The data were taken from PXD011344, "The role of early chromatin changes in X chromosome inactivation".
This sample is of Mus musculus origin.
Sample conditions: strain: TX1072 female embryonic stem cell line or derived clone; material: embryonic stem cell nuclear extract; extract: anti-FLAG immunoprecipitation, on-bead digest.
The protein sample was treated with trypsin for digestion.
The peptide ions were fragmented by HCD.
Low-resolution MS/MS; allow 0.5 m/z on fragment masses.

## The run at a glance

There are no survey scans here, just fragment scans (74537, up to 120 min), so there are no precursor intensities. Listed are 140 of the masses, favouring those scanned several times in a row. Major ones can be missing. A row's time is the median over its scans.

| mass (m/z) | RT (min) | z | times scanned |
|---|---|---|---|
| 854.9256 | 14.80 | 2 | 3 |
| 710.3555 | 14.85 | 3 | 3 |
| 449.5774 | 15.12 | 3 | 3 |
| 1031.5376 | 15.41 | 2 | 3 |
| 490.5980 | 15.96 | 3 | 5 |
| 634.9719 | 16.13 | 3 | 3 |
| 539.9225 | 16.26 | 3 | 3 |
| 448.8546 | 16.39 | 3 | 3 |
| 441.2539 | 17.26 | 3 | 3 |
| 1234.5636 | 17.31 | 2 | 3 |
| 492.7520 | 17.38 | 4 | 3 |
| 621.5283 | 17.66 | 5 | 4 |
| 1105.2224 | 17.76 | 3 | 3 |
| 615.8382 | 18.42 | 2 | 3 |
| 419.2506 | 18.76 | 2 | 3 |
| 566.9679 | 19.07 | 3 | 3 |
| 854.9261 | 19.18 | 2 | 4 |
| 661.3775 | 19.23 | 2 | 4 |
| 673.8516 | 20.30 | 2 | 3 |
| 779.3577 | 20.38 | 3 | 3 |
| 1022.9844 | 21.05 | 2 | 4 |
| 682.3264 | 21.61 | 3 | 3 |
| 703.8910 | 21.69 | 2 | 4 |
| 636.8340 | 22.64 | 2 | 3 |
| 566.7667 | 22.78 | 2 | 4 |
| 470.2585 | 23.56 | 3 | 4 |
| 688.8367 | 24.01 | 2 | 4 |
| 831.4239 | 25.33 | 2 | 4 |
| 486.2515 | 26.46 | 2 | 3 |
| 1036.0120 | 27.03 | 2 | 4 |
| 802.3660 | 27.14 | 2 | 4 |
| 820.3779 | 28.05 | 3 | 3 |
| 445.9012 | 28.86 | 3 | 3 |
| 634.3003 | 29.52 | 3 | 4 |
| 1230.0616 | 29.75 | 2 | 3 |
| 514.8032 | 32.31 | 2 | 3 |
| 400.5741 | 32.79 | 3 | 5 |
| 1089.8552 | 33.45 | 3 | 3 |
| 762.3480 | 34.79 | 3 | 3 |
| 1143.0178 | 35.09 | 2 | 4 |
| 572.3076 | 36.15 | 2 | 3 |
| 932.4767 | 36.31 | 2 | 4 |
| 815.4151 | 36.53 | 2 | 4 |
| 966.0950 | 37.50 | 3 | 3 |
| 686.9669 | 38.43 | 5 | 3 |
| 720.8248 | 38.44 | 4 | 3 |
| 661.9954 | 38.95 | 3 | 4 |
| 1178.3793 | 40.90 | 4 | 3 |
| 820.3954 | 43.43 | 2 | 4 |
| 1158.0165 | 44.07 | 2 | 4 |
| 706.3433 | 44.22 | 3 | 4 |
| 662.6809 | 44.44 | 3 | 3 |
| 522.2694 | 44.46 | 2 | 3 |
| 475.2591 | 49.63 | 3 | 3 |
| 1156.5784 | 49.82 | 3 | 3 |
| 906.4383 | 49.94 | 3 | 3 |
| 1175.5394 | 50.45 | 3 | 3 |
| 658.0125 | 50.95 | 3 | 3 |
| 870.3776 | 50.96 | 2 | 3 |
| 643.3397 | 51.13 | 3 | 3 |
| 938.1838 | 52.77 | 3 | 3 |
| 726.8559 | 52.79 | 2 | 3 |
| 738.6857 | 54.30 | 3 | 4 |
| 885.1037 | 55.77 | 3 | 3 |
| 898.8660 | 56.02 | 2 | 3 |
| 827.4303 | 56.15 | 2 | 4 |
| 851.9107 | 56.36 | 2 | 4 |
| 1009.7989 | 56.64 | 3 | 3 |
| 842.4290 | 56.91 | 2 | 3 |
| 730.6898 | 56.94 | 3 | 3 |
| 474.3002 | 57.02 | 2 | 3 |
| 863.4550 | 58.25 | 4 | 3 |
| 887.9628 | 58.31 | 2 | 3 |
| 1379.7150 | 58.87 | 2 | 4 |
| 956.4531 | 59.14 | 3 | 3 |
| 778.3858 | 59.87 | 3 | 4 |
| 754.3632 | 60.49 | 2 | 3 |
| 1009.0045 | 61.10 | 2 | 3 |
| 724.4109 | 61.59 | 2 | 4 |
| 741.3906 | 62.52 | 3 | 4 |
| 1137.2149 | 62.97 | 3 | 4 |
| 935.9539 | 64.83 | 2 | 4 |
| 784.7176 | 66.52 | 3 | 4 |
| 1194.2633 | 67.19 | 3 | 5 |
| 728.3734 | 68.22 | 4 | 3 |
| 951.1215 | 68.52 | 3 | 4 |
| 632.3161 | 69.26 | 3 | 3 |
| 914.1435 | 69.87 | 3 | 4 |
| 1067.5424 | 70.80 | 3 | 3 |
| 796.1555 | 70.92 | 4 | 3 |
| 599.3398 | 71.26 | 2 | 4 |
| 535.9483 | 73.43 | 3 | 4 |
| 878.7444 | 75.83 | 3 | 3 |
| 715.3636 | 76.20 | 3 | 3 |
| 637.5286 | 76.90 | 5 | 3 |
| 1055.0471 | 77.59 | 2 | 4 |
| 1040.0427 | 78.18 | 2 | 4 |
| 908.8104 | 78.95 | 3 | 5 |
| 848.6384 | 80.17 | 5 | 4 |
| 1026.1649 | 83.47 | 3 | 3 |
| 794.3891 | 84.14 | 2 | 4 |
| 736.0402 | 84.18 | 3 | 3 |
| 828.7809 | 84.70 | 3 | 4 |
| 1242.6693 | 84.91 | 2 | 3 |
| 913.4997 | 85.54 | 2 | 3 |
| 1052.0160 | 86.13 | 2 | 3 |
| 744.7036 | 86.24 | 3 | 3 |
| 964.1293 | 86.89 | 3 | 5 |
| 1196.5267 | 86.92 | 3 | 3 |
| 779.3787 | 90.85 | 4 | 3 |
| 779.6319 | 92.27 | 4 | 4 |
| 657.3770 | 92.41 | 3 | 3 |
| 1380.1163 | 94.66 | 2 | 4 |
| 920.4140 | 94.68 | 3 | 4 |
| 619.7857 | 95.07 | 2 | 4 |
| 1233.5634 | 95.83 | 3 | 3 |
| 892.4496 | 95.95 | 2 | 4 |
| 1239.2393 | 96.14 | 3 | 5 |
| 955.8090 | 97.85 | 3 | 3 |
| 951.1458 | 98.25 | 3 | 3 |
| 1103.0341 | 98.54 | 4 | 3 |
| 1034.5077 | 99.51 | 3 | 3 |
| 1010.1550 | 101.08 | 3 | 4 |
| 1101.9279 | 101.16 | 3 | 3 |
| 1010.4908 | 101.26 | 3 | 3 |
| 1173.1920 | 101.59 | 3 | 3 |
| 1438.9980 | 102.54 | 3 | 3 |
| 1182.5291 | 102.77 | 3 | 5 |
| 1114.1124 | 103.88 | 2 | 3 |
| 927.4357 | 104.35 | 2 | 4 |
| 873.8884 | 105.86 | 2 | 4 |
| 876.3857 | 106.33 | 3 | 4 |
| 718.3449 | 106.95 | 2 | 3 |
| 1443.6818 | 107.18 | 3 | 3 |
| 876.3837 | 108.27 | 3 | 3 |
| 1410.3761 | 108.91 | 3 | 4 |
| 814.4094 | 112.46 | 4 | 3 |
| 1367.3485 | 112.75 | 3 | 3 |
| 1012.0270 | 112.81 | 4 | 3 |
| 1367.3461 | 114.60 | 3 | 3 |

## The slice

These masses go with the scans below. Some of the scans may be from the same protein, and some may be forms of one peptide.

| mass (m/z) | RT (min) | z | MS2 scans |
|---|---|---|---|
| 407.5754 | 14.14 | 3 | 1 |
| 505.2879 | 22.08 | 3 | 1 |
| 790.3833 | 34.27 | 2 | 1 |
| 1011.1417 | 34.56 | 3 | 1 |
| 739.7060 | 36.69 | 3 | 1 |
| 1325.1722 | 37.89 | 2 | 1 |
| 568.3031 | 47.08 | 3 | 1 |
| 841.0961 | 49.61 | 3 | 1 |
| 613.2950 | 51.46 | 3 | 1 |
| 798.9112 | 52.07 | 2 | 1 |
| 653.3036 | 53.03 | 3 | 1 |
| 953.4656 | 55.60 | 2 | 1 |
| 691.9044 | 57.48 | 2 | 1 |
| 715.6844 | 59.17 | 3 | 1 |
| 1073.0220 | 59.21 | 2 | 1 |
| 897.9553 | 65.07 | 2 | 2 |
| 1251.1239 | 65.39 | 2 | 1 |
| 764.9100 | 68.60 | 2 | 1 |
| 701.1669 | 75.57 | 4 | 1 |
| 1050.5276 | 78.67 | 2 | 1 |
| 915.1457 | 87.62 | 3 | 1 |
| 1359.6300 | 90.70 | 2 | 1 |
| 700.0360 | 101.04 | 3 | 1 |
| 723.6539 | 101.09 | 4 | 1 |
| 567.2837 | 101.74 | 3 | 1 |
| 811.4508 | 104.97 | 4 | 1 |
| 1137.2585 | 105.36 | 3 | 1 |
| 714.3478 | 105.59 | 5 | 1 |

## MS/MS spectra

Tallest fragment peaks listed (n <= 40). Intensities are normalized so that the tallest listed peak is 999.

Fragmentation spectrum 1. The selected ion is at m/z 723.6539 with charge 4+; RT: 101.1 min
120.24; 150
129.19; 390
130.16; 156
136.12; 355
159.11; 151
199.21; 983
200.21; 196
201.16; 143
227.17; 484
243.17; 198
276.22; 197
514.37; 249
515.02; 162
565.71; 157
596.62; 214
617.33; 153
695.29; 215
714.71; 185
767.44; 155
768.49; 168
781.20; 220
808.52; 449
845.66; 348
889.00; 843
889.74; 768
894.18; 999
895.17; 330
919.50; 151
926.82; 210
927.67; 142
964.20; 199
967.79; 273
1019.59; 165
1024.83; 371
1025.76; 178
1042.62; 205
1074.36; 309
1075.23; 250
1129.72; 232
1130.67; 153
Top hit: LIIEFKVNFPENGFLSPDKLSLLEK via the M+1 peak, possible, 50% or LIIEFKVNFPEN[Deamidated]GFLSPDKLSLLEK, unlikely, 25% or LIIEFKVN[Deamidated]FPENGFLSPDKLSLLEK, unlikely, 10%
Source protein: DnaJ homolog subfamily A member 1 (Dnaja1, P63037)
Annotated peaks under the best match: y16++ 894.18 | a2 199.21 | y23+++ 889.00 | b2 227.17 | y21+++ 808.52 | y1-H2O 129.19 | y18++ 1024.83 | y15++ 845.66 | y19++ 1074.36 | y17++ 967.79 | y10 1129.72 | y14++ 781.20 | y12++ 695.29 | y16+++ 596.62 | y24+++ 926.82 | y9 1042.62 | y2 276.22 | b20+++ 768.49 | y10 M+1 1130.67 | F immonium 120.24

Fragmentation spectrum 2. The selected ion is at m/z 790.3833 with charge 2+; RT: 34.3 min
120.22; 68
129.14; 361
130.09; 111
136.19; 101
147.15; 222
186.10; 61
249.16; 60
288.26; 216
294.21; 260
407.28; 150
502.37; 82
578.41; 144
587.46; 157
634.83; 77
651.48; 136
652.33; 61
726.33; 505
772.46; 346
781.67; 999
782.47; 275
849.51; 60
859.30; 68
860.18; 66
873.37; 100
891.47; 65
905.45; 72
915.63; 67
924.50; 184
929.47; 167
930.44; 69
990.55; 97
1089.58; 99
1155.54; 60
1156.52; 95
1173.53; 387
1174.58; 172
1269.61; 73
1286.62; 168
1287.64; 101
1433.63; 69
Top hit: QEAERLSDEDLFK, probable, 90%
Source protein: Dedicator of cytokinesis protein 6 (Dock6, Q8VDR9)
Annotated peaks: precursor-H2O++ 781.67 | y12++ 726.33 | b10 1173.53 | y1-H2O 129.14 | y2 294.21 | y1 147.15 | b10 M+1 1174.58 | b11 1286.62 | b8 929.47 | b10++ 587.46 | y3 407.28 | b10-H2O++ 578.41 | y5 651.48 | b11 M+1 1287.64 | b10-NH3 1156.52 | b11-H2O++ 634.83 | b11-NH3 1269.61 | b8 M+1 930.44 | F immonium 120.22 | y5 M+1 652.33 | b10-H2O 1155.54

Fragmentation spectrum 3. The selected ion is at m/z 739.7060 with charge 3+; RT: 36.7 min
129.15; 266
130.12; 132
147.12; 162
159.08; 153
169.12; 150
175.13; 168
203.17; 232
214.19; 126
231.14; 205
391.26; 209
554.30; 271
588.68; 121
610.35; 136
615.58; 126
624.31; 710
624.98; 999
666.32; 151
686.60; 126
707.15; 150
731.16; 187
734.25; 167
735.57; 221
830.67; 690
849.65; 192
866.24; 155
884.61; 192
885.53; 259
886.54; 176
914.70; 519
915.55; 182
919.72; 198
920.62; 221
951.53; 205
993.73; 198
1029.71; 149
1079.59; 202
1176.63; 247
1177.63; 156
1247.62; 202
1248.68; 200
Top hit: SGSASPAPGDTLPWNLPKHER, probable, 90%
Source protein: Dystonin (Dst, S4R1P5)
Annotated peaks: y14++ 830.67 | y16++ 914.70 | y14+++ 554.30 | y9 1176.63 | y8 1079.59 | y18++ 993.73 | y1 175.13 | y9 M+1 1177.63 | y15++ 866.24 | W immonium 159.08 | y5 666.32 | y16+++ 610.35 | b3-H2O 214.19

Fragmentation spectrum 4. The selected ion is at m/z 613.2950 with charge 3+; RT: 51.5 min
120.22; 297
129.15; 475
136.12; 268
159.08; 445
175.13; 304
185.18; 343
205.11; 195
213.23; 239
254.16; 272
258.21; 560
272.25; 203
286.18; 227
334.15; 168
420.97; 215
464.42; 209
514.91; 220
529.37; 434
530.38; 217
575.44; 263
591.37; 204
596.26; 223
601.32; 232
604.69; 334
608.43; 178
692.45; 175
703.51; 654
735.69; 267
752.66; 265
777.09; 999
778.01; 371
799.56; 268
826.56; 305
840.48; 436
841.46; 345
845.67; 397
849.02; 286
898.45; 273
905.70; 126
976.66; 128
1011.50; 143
Top hit: WVFFDDAHVKEMGTR, probable, 90%
Source protein: Ubiquitin carboxyl-terminal hydrolase 53 (Usp53, P15975)
Annotated peaks: y13++ 777.09 | y12++ 703.51 | a2 258.21 | W immonium 159.08 | y14++ 826.56 | y1 175.13 | F immonium 120.22 | b2 286.18 | y9++ 514.91 | y4 464.42 | y9-NH3 1011.50

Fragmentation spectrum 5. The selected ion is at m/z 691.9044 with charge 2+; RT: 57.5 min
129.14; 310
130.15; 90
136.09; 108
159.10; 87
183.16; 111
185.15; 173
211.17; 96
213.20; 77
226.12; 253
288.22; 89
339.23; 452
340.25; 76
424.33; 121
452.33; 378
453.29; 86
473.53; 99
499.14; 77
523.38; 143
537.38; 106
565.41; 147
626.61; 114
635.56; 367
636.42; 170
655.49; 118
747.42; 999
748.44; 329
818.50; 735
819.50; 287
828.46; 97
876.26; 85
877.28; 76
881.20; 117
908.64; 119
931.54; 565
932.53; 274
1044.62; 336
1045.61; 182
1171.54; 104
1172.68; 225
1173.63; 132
Top hit: LPQLLAPSSTSLR, confident, 99%
Source protein: Dedicator of cytokinesis protein 6 (Dock6, Q8VDR9)
Annotated peaks: y7 747.42 | y8 818.50 | y9 931.54 | b3 339.23 | b4 452.33 | y12++ 635.56 | y10 1044.62 | y7 M+1 748.44 | y8 M+1 819.50 | y9 M+1 932.53 | y11 1172.68 | y10 M+1 1045.61 | b5 565.41 | y11 M+1 1173.63 | a4 424.33 | y12-H2O++ 626.61 | a2 183.16 | a5 537.38 | b2 211.17 | y2 288.22 | b4 M+1 453.29

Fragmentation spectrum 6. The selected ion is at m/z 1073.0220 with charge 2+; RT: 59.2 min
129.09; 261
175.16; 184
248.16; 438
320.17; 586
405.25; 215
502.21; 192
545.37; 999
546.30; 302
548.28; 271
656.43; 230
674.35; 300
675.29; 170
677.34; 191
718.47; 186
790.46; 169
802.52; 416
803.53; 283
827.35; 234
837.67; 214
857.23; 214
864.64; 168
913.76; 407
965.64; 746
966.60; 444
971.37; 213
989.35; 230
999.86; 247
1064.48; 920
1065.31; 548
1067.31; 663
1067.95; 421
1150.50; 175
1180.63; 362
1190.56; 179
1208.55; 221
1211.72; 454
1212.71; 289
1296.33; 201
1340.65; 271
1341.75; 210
Top hit: FGDLDEQEFVYKEPSITK, confident, 99%
Source protein: Dedicator of cytokinesis protein 6 (Dock6, Q8VDR9)
Annotated peaks: y5 545.37 | y8 965.64 | b3 320.17 | y10 1211.72 | y8 M+1 966.60 | y2 248.16 | y7 802.52 | y15++ 913.76 | b10 1180.63 | y5 M+1 546.30 | y6 674.35 | y10 M+1 1212.71 | y11 1340.65 | b5 548.28 | y1-H2O 129.09 | y17++ or b17++ 999.86 | y6-H2O 656.43 | a4 405.25 | y14++ 857.23 | y11 M+1 1341.75 | b6 677.34 | y6 M+1 675.29 | y13-H2O++ 790.46

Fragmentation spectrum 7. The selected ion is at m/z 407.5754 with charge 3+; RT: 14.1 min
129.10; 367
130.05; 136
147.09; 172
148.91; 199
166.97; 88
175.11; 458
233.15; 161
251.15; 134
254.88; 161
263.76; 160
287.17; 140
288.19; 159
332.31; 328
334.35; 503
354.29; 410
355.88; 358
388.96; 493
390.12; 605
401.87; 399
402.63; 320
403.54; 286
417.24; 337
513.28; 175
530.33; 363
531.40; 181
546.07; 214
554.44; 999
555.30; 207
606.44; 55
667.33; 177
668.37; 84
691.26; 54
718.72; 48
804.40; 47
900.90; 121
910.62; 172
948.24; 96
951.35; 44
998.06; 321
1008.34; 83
Top hit: LFRHHNKLR, confident, 99%
Source protein: Dedicator of cytokinesis protein 6 (Dock6, Q8VDR9) (or a close relative)
Annotated peaks: y8++ 554.44 | y5++ 334.35 | y1 175.11 | precursor-H2O+++ 401.87 | y4 530.33 | b3 417.24 | y5 667.33 | y4-NH3 513.28 | a2 233.15 | y2 288.19 | y5 M+1 668.37 | b5 691.26 | y6 804.40

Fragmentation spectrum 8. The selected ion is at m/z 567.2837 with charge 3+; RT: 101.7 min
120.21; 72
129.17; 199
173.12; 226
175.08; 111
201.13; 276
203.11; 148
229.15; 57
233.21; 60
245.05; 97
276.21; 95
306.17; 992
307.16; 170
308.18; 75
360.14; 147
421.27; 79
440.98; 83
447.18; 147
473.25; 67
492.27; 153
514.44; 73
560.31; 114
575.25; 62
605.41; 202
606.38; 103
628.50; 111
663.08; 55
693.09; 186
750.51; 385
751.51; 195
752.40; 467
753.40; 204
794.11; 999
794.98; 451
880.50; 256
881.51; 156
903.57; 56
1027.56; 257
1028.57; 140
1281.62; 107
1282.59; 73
Top hit: LSDEDLFKFLADMR, confident, 99%
Source protein: Dedicator of cytokinesis protein 6 (Dock6, Q8VDR9)
Annotated peaks: y13++ 794.11 | y2 306.17 | y6 752.40 | y12++ 750.51 | b2 201.13 | y8 1027.56 | y7 880.50 | a2 173.12 | y6 M+1 753.40 | y5 605.41 | y11++ 693.09 | y7 M+1 881.51 | y4 492.27 | y8 M+1 1028.57 | b5 560.31 | y1 175.08 | y10++ 628.50 | y5 M+1 606.38 | y7++ 440.98 | y3 421.27 | y8++ 514.44 | F immonium 120.21

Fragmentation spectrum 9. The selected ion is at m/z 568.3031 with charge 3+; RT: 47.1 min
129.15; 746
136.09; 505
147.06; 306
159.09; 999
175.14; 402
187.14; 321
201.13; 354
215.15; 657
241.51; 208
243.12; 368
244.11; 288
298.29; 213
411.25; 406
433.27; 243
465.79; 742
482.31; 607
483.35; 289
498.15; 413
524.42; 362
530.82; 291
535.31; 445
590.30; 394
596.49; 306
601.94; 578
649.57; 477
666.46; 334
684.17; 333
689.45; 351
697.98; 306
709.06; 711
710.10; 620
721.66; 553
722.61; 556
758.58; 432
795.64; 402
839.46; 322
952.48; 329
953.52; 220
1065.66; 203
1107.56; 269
Top hit: LEQEHLLEDIAHVR via the M+1 peak, probable, 90% or QQPKNLKAMEM[Oxidation]QIK, unlikely, 5%
Source protein: Neurofilament heavy polypeptide (Nefh, P19246)
Annotated peaks under the best match: a2 215.15 | y4 482.31 | y10++ 601.94 | y3 411.25 | y1 175.14 | b2 243.12 | y11++ 666.46 | y8 952.48 | y7 839.46 | b9 1107.56 | y8 M+1 953.52 | y5++ 298.29 | y4++ 241.51 | y9 1065.66

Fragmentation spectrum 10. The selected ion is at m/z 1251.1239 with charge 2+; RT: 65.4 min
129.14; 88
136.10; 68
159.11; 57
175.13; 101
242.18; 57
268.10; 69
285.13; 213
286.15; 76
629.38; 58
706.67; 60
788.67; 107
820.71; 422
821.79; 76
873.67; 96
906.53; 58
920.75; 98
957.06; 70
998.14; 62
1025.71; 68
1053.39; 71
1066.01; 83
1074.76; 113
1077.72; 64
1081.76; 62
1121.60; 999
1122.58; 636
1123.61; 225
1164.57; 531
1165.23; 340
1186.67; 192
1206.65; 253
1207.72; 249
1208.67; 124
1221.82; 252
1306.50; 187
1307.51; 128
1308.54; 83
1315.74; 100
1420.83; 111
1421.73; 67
Top hit: AYIQITYVEPHFDTYELKDR, probable, 90%
Source protein: Dedicator of cytokinesis protein 6 (Dock6, Q8VDR9)
Annotated peaks: b19++ 1164.57 | y19-H2O++ 1206.65 | y9 1186.67 | y11 1420.83 | y1 175.13 | b11 1315.74 | y15++ 957.06 | Y immonium 136.10 | y11 M+1 1421.73 | y17++ 1077.72 | b9 1081.76

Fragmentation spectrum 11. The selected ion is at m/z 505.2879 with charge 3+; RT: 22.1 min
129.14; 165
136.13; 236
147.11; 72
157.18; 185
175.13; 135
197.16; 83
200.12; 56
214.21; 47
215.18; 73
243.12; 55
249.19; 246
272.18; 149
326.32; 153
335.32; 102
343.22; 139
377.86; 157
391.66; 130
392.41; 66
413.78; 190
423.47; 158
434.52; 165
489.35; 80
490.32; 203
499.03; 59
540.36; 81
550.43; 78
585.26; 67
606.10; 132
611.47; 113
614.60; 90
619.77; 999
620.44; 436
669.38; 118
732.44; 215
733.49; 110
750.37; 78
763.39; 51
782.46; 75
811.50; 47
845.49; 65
Top hit: GRPTKEILEFPAR, confident, 99%
Source protein: Dedicator of cytokinesis protein 6 (Dock6, Q8VDR9)
Annotated peaks: y6 732.44 | y4 490.32 | y1-H2O 157.18 | y11+++ 434.52 | y7++ 423.47 | y3 343.22 | y1 175.13 | b6 669.38 | y6 M+1 733.49 | b6++ 335.32 | b2-NH3 197.16 | b5 540.36 | b7 782.46 | y7 845.49 | b2 214.21

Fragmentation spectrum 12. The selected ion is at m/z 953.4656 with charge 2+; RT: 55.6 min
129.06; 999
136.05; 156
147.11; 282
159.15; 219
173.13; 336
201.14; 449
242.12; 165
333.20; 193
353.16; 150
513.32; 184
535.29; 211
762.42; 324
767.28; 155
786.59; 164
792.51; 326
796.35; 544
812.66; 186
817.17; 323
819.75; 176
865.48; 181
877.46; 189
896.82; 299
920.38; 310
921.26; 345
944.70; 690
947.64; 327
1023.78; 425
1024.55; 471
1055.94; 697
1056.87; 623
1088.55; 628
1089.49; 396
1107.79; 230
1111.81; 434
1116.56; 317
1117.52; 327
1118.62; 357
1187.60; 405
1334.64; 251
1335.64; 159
Top hit: KISENFYFDLNSDSVK, confident, 99%
Source protein: Dedicator of cytokinesis protein 6 (Dock6, Q8VDR9)
Annotated peaks: y1-H2O 129.06 | precursor-H2O++ 944.70 | y9 1024.55 | y10 1187.60 | y7 762.42 | y1 147.11 | y11 1334.64 | y5 535.29 | y3 333.20 | y8 877.46 | b7-NH3 865.48 | b2 242.12 | y11 M+1 1335.64 | Y immonium 136.05

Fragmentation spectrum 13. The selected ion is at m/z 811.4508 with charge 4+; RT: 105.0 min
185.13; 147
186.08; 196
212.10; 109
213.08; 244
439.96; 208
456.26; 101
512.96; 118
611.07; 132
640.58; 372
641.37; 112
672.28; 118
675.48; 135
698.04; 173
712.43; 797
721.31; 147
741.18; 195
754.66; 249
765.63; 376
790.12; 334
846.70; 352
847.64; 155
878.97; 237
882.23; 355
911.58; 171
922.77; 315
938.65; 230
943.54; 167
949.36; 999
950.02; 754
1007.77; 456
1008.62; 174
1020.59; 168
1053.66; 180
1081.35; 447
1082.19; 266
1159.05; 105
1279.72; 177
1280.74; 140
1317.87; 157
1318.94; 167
Top hit: QQHFLSGLLLTELALALDPEAEGASLLHKK, probable, 90%
Source protein: Dedicator of cytokinesis protein 6 (Dock6, Q8VDR9)
Annotated peaks: y12++ 640.58 | y17++ 882.23 | y16++ 846.70 | y15++ 790.12 | y14++ 754.66 | y18++ 938.65 | b13++ or b6 741.18 | y10 1053.66 | y12 1279.72 | y13++ 698.04 | b8 911.58 | y12 M+1 1280.74 | b9++ 512.96 | b8++ 456.26

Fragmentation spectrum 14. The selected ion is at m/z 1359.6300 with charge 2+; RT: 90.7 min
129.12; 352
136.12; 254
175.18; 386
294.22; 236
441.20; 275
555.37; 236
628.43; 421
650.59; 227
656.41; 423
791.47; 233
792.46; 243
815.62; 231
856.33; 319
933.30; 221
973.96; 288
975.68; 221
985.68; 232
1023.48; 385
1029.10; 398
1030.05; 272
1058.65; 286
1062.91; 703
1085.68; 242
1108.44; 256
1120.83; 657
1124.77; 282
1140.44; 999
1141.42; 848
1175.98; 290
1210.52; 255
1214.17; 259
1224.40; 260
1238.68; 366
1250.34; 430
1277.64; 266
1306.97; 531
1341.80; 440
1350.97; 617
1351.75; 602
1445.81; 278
Top hit: GYSGDDACSFSSFRPATLTVTNFFK, probable, 90%
Source protein: Dedicator of cytokinesis protein 6 (Dock6, Q8VDR9)
Annotated peaks: y19++ 1062.91 | precursor-H2O++ 1350.97 | y5 656.41 | y11 1238.68 | y1-H2O 129.12 | b9 or y7 856.33 | y3 441.20 | Y immonium 136.12 | y2 294.22 | y4 555.37 | y17++ 975.68

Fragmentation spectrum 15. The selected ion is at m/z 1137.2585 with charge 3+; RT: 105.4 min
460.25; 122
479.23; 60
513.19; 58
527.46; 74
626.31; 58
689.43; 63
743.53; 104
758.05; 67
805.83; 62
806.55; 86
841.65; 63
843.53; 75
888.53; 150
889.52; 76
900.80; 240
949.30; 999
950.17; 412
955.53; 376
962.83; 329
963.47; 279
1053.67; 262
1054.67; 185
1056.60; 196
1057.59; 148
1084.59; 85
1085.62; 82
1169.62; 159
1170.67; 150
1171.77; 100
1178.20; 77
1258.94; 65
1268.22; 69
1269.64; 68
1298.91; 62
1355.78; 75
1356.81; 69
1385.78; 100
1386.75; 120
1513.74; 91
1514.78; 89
Top hit: LRTGPFCLPVSVDQPPPSYSVLTPDVALPGMR, probable, 90%
Source protein: Dedicator of cytokinesis protein 6 (Dock6, Q8VDR9)
Annotated peaks: y18++ 949.30 | y9 955.53 | y17++ 900.80 | y10 1056.60 | y11 1169.62 | b8 888.53 | y10 M+1 1057.59 | y4 460.25 | y7 743.53 | b13 1385.78 | b14 1513.74 | b14 M+1 1514.78 | b10 1084.59 | b8 M+1 889.52 | y13 1355.78 | y13 M+1 1356.81 | b15++ 805.83 | y6-H2O 626.31

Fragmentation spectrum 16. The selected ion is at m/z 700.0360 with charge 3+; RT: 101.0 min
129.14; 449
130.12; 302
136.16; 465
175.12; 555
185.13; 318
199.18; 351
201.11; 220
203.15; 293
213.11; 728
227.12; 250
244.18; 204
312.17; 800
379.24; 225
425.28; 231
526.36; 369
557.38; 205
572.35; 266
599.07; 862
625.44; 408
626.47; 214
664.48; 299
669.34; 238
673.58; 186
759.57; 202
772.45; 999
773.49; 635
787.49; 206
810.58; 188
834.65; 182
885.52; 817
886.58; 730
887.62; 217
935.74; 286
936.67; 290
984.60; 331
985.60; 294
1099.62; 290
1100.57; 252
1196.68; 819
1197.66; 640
Top hit: [Acetyl]-SPLGTHTPICLSSHPQPRK, possible, 45%
Source protein: Tensin 2 (Tns2, A0A2R8VHQ0), if the peptide is right
Annotated peaks: a3 312.17 | y1-H2O 129.14 | y5 625.44 | a2 199.18 | y8 or y17++ 936.67 | b2 227.12 | y7++ 425.28 | b4-H2O or y10-H2O+++ 379.24 | y3++ 201.11 | y5 M+1 626.47

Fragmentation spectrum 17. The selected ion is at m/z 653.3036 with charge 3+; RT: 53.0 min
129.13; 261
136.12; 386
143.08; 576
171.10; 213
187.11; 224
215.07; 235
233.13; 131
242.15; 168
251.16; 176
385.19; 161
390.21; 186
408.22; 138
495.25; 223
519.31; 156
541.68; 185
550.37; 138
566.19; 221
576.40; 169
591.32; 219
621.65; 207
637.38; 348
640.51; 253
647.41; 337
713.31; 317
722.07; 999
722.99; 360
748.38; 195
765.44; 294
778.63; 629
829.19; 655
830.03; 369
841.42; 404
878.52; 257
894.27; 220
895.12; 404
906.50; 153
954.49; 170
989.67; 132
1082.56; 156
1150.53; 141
Top hit: GLMTIYEDEMKQEAGSR, confident, 99%
Source protein: Ubiquitin carboxyl-terminal hydrolase 53 (Usp53, P15975)
Annotated peaks: y12++ 722.07 | y14++ 829.19 | y13++ 778.63 | a2 143.08 | Y immonium 136.12 | y6 647.41 | y11++ 640.51 | y15++ 894.27 | b2 171.10 | y4 390.21 | b4-H2O 385.19 | y5 519.31 | y8 906.50 | y10 1150.53

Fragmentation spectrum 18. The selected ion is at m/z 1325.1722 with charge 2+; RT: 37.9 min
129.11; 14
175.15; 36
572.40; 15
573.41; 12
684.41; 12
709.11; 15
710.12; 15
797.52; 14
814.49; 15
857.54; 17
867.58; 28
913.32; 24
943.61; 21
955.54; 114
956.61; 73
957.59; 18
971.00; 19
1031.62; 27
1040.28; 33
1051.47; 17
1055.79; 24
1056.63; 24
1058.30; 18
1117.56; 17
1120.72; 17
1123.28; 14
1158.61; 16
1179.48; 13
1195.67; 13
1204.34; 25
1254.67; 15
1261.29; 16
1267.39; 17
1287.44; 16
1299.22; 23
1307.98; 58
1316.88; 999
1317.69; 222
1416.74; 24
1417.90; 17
Top hit: QNSQLPAQVQNGPSQEELEIQRR, probable, 90%
Source protein: Protein enabled homolog (Enah, Q03173)
Annotated peaks: y16++ 955.54 | y1 175.15 | y18++ 1040.28 | b8 867.58 | y21++ 1204.34 | y8-NH3 1055.79 | y7 943.61 | y4 572.40

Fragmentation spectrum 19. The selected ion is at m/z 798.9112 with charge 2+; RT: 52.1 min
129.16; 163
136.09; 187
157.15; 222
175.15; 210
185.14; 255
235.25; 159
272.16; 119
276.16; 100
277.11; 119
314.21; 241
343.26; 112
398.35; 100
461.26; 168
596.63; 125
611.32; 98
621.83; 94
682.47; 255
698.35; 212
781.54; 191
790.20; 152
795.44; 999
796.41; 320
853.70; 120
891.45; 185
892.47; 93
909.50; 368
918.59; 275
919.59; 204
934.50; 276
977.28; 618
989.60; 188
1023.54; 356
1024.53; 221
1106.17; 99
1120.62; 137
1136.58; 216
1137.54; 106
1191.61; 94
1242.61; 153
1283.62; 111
Top hit: GAFEAMAHVASLVHR via the M+1 peak, confident, 99%
Source protein: Dedicator of cytokinesis protein 6 (Dock6, Q8VDR9)
Annotated peaks: y8 918.59 | y6 682.47 | y1-H2O 157.15 | y1 175.15 | y8 M+1 919.59 | y7 781.54 | y9 989.60 | b2 129.16 | y10 1120.62 | y11++ 596.63 | b3 276.16 | y5 611.32 | y11 1191.61

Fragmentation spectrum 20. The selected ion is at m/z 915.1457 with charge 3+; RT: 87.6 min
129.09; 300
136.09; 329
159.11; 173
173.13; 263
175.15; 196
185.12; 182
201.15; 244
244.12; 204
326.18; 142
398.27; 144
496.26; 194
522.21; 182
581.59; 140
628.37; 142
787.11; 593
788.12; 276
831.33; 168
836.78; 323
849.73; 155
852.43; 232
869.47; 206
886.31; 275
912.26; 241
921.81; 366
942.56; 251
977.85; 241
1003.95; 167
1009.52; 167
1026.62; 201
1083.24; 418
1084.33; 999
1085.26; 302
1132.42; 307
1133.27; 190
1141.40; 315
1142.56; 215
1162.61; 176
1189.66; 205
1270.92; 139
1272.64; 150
Top hit: SISSSNPDLAVVPGSVDDEVSRILASK via the M+1 peak, probable, 90%
Source protein: Dedicator of cytokinesis protein 6 (Dock6, Q8VDR9)
Annotated peaks: y21++ 1084.33 | y15++ 787.11 | y18++ 921.81 | y16++ 836.78 | y22++ 1141.40 | y1-H2O 129.09 | y17++ 886.31 | a2 173.13 | b2 201.15 | y19++ 977.85 | y20-H2O++ 1026.62

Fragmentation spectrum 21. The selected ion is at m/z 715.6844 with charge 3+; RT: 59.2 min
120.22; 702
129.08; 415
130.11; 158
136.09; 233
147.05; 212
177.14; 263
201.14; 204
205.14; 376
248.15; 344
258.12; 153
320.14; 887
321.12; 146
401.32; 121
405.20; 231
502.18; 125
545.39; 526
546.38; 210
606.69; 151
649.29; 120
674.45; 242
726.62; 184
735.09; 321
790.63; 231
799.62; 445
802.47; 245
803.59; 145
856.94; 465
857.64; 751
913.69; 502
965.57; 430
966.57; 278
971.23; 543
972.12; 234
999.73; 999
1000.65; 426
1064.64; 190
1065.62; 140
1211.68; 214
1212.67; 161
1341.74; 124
Same neutral mass as scan 6, in a different charge state and at about the same time. The peaks in common include scan 6's y2, y5, y6, y7, y8, y10, y14++ and y15++.
Top hit: FGDLDEQEFVYKEPSITK, confident, 99%
Source protein: Dedicator of cytokinesis protein 6 (Dock6, Q8VDR9)
Annotated peaks: y17++ 999.73 | b3 320.14 | F immonium 120.22 | y16++ 971.23 | y5 545.39 | y15++ 913.69 | y14++ 856.94 | y13++ 799.62 | y8 965.57 | y1-H2O 129.08 | b2 205.14 | y2 248.15 | y12++ 735.09 | y8 M+1 966.57 | a2 177.14 | y7 802.47 | y6 674.45 | Y immonium 136.09 | a4 405.20 | y13-H2O++ 790.63 | y10 1211.68 | y1 147.05 | y5 M+1 546.38 | y9 1064.64 | y10 M+1 1212.67 | y10++ 606.69 | y7 M+1 803.59 | y9 M+1 1065.62 | a6 649.29

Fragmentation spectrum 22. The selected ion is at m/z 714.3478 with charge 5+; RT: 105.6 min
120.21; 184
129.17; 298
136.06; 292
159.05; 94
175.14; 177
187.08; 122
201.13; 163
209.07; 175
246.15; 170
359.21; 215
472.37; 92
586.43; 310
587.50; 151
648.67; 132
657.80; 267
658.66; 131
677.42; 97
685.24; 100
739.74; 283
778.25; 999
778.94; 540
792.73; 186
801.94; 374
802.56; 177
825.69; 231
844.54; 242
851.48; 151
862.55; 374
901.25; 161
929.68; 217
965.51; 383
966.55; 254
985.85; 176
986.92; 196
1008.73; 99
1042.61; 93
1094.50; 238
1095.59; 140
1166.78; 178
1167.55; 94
Top hit: HALAESFKDEQRFQLGLMDDAAECFENILAR, confident, 99%
Source protein: Ubiquitin carboxyl-terminal hydrolase 53 (Usp53, P15975)
Annotated peaks: b20+++ 778.25 | y8 965.51 | b21+++ 801.94 | y7 862.55 | y5 586.43 | b19+++ 739.74 | b17+++ 657.80 | y8 M+1 966.55 | b14++ or y7-H2O 844.54 | y9 1094.50 | b22+++ 825.69 | b16++ 929.68 | y3 359.21 | F immonium 120.21 | b20++ 1166.78 | y1 175.14 | b17++ 985.85 | b2 209.07 | y2 246.15 | b15++ 901.25 | y5 M+1 587.50 | y9 M+1 1095.59 | b18-H2O++ 1042.61 | y4 472.37

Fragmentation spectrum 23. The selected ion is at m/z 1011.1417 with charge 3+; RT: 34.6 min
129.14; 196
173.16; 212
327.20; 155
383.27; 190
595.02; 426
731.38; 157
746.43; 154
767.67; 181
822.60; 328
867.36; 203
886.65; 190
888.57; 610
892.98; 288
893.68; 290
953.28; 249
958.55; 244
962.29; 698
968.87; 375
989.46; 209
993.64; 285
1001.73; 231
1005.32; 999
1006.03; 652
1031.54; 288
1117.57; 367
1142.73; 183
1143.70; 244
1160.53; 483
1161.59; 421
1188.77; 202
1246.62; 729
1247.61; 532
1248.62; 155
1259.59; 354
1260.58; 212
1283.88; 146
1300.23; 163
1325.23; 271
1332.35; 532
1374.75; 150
Top hit: KAEESNSAQTLSHDGGFFNRLEDDVHK, possible, 60% or TVGTDRETEQEPTQAQVEDADAFEHVK via the M+1 peak, unlikely, 15%
Source protein: G kinase-anchoring protein 1 (Gkap1, Q9JMB0), if the peptide is right
Annotated peaks under the best match: precursor-H2O+++ 1005.32 | b12 1246.62 | b12 M+1 1247.61 | y26+++ 968.87 | y15++ 893.68 | y17++ 993.64 | b24++ 1325.23 | y20++ 1143.70 | y1-H2O 129.14 | y3 383.27 | y13++ 767.67 | b7 746.43 | b25++ 1374.75

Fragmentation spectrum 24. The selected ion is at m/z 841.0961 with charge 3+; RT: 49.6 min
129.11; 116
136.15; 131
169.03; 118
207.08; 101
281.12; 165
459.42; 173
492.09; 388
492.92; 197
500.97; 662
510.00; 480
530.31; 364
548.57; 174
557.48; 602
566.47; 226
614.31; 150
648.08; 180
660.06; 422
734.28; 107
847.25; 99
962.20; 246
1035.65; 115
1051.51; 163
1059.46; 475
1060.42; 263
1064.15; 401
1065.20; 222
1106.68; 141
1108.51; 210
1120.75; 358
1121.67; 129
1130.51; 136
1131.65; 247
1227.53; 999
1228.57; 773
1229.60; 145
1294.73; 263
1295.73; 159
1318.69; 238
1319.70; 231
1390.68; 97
Top hit: QHRAPTLLTLYPAPDEDEAVER, probable, 90%
Source protein: Dedicator of cytokinesis protein 6 (Dock6, Q8VDR9)
Annotated peaks: y11 1227.53 | y11 M+1 1228.57 | b9++ 510.00 | y9 1059.46 | y9++ 530.31 | y9 M+1 1060.42 | b11 1294.73 | b10 1131.65 | b10++ 566.47 | b11++ 648.08 | b8++ 459.42 | b19-NH3++ or b19-H2O++ 1051.51 | b11 M+1 1295.73 | y11++ 614.31 | y10 1130.51 | Y immonium 136.15 | y7 847.25 | y12 1390.68

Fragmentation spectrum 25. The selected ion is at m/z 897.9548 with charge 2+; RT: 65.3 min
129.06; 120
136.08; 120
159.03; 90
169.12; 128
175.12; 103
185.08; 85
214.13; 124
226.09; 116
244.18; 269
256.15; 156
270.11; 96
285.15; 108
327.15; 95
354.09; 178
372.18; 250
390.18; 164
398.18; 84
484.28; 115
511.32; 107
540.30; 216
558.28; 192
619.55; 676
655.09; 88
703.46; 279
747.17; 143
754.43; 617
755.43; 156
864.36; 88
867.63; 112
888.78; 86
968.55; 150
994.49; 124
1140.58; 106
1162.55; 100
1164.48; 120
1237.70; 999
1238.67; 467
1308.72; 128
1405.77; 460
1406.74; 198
Against scan 3, the neutral mass is about 422.20 Da lighter. Moved by the same mass, divided by the ion's charge: scan 3's y5 to 244.18 (y2 here), y9 to 754.43 (y6 here), y14++ to 619.55 (y11++ here), y15++ to 655.09 (y12++ here), y16++ to 703.46 (y13++ here).
Top hit: SGSASPAPGDTLPWNLPK, confident, 99%
Source protein: Dystonin (Dst, S4R1P5)
Annotated peaks: y11 1237.70 | y11++ 619.55 | y6 754.43 | y11 M+1 1238.67 | y13 1405.77 | y13++ 703.46 | y2 244.18 | b5-H2O 372.18 | b7-H2O 540.30 | y13 M+1 1406.74 | b7 558.28 | b5 390.18 | y6 M+1 755.43 | y8 968.55 | y14++ 747.17 | y12 1308.72 | b3-H2O 214.13 | y1-H2O 129.06 | y2-H2O 226.09 | y7 867.63 | b4-H2O 285.15 | y10 1140.58 | W immonium 159.03 | y12++ 655.09 | precursor-H2O++ 888.78

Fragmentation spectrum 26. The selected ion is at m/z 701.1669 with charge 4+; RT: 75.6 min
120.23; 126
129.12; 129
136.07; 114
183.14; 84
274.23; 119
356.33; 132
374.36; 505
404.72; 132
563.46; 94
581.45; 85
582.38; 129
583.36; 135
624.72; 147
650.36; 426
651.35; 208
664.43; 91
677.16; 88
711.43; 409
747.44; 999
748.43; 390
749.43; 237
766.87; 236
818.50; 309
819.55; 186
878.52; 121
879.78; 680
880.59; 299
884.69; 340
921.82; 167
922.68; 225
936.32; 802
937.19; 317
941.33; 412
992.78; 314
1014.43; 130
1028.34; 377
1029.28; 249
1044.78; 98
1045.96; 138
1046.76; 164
Top hit: LREALQPLLTQRLPQLLAPSSTSLR, confident, 99%
Source protein: Dedicator of cytokinesis protein 6 (Dock6, Q8VDR9)
Annotated peaks: y7 747.44 | b16++ 936.32 | b15++ 879.78 | y7++ 374.36 | y6 650.36 | y17++ 941.33 | b6 711.43 | y7 M+1 748.43 | b18++ 1028.34 | y16++ 884.69 | b17++ 992.78 | y8 818.50 | b13++ 766.87 | y6 M+1 651.35 | y8 M+1 819.55 | b16+++ 624.72 | y19++ 1045.96 | b5 583.36 | b6++ 356.33 | b7++ 404.72 | y5 563.46

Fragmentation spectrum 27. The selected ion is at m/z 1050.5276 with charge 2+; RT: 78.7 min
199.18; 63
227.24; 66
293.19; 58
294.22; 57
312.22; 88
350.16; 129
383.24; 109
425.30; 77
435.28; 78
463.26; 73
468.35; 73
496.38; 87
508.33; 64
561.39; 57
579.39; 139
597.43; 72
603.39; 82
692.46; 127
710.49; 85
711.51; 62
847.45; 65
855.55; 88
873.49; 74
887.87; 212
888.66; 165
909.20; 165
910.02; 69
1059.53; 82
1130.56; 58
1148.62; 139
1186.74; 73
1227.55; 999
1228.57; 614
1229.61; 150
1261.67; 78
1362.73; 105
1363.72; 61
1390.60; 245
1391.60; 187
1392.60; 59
Against scan 24, the neutral mass is about 421.23 Da lighter. The peaks in common include scan 24's y7, y9, y10, y11 and y12. Moved by the same mass: scan 24's b10 to 710.49 (b7 here), b11 to 873.49 (b8 here).
Top hit: APTLLTLYPAPDEDEAVER, confident, 99%
Source protein: Dedicator of cytokinesis protein 6 (Dock6, Q8VDR9)
Annotated peaks: y11 1227.55 | y11 M+1 1228.57 | y12 1390.60 | y12 M+1 1391.60 | b6-H2O 579.39 | b7-H2O 692.46 | b4 383.24 | b8-H2O 855.55 | b5 496.38 | b7 710.49 | y5 603.39 | y9 1059.53 | b8 873.49 | a5 468.35 | b6 597.43 | y7 847.45 | y10 1130.56

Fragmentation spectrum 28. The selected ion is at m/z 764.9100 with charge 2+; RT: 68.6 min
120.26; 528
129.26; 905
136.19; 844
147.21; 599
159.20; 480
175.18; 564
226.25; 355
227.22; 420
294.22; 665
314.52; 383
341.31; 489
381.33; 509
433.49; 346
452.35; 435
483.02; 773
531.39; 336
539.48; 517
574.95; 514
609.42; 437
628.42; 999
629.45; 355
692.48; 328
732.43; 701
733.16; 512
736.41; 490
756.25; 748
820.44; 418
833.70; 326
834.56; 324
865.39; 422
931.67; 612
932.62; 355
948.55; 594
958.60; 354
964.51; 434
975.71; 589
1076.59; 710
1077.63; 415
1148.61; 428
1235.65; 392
Top hit: HRDLVDEVLASFK, confident, 99%
Source protein: Ubiquitin carboxyl-terminal hydrolase 53 (Usp53, P15975)
Annotated peaks: precursor-H2O++ 756.25 | y2 or b2 294.22 | y1 147.21 | F immonium 120.26 | b9++ 539.48 | b10++ 574.95 | y3 or a3 381.33 | b6 736.41 | y4 452.35 | b8 964.51 | b10 1148.61 | b7 865.39 | y11 1235.65

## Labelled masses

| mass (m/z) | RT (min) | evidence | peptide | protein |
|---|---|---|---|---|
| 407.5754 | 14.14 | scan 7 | LFRHHNKLR | Dock6 (or a close relative) |
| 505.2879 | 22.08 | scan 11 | GRPTKEILEFPAR | Dock6 |
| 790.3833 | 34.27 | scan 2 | QEAERLSDEDLFK | Dock6 |
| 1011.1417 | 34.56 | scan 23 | KAEESNSAQTLSHDGGFFNRLEDDVHK (uncertain) | Gkap1, if the peptide is right |
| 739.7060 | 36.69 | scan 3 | SGSASPAPGDTLPWNLPKHER | Dst |
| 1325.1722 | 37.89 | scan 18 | QNSQLPAQVQNGPSQEELEIQRR | Enah |
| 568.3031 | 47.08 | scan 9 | LEQEHLLEDIAHVR via the M+1 peak | Nefh |
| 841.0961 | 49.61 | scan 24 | QHRAPTLLTLYPAPDEDEAVER | Dock6 |
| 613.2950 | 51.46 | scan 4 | WVFFDDAHVKEMGTR | Usp53 |
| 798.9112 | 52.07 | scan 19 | GAFEAMAHVASLVHR via the M+1 peak | Dock6 |
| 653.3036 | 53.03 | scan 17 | GLMTIYEDEMKQEAGSR | Usp53 |
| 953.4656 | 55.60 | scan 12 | KISENFYFDLNSDSVK | Dock6 |
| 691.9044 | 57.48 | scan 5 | LPQLLAPSSTSLR | Dock6 |
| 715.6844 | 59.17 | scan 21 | FGDLDEQEFVYKEPSITK | Dock6 |
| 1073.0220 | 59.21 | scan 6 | FGDLDEQEFVYKEPSITK | Dock6 |
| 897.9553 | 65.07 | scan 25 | SGSASPAPGDTLPWNLPK | Dst |
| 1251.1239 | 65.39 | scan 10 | AYIQITYVEPHFDTYELKDR | Dock6 |
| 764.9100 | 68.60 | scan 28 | HRDLVDEVLASFK | Usp53 |
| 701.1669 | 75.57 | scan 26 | LREALQPLLTQRLPQLLAPSSTSLR | Dock6 |
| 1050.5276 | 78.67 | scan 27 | APTLLTLYPAPDEDEAVER | Dock6 |
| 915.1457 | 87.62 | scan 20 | SISSSNPDLAVVPGSVDDEVSRILASK via the M+1 peak | Dock6 |
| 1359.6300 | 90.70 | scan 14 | GYSGDDACSFSSFRPATLTVTNFFK | Dock6 |
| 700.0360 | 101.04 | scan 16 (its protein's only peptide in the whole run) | [Acetyl]-SPLGTHTPICLSSHPQPRK (only a guess) | Tns2, if the peptide is right (rests on one peptide) |
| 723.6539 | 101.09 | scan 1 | LIIEFKVNFPENGFLSPDKLSLLEK via the M+1 peak (modification uncertain) | Dnaja1 |
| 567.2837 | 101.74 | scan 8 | LSDEDLFKFLADMR | Dock6 |
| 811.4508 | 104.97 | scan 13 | QQHFLSGLLLTELALALDPEAEGASLLHKK | Dock6 |
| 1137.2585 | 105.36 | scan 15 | LRTGPFCLPVSVDQPPPSYSVLTPDVALPGMR | Dock6 |
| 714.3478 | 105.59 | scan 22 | HALAESFKDEQRFQLGLMDDAAECFENILAR | Usp53 |

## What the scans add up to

- Scans 2, 5, 6, 7, 8, 10, 11, 12, 13, 14, 15, 19, 20, 21, 24, 26 and 27: 16 peptides of Dedicator of cytokinesis protein 6 (Dock6, Q8VDR9). These scans cover residues 225-246, 291-306, 435-478, 524-536, 665-696, 801-815, 878-904, 1138-1167, 1794-1811, 1851-1870, 1996-2004 and 2043-2067 of its 2080 residues. 1 of the peptides could also come from a close relative.
- Scans 3 and 25: 2 peptides of Dystonin (Dst, S4R1P5). These scans cover residues 166-186 of its 7717 residues.
- Scans 4, 17, 22 and 28: 4 peptides of Ubiquitin carboxyl-terminal hydrolase 53 (Usp53, P15975). These scans cover residues 100-130, 314-328, 475-487 and 636-652 of its 1069 residues.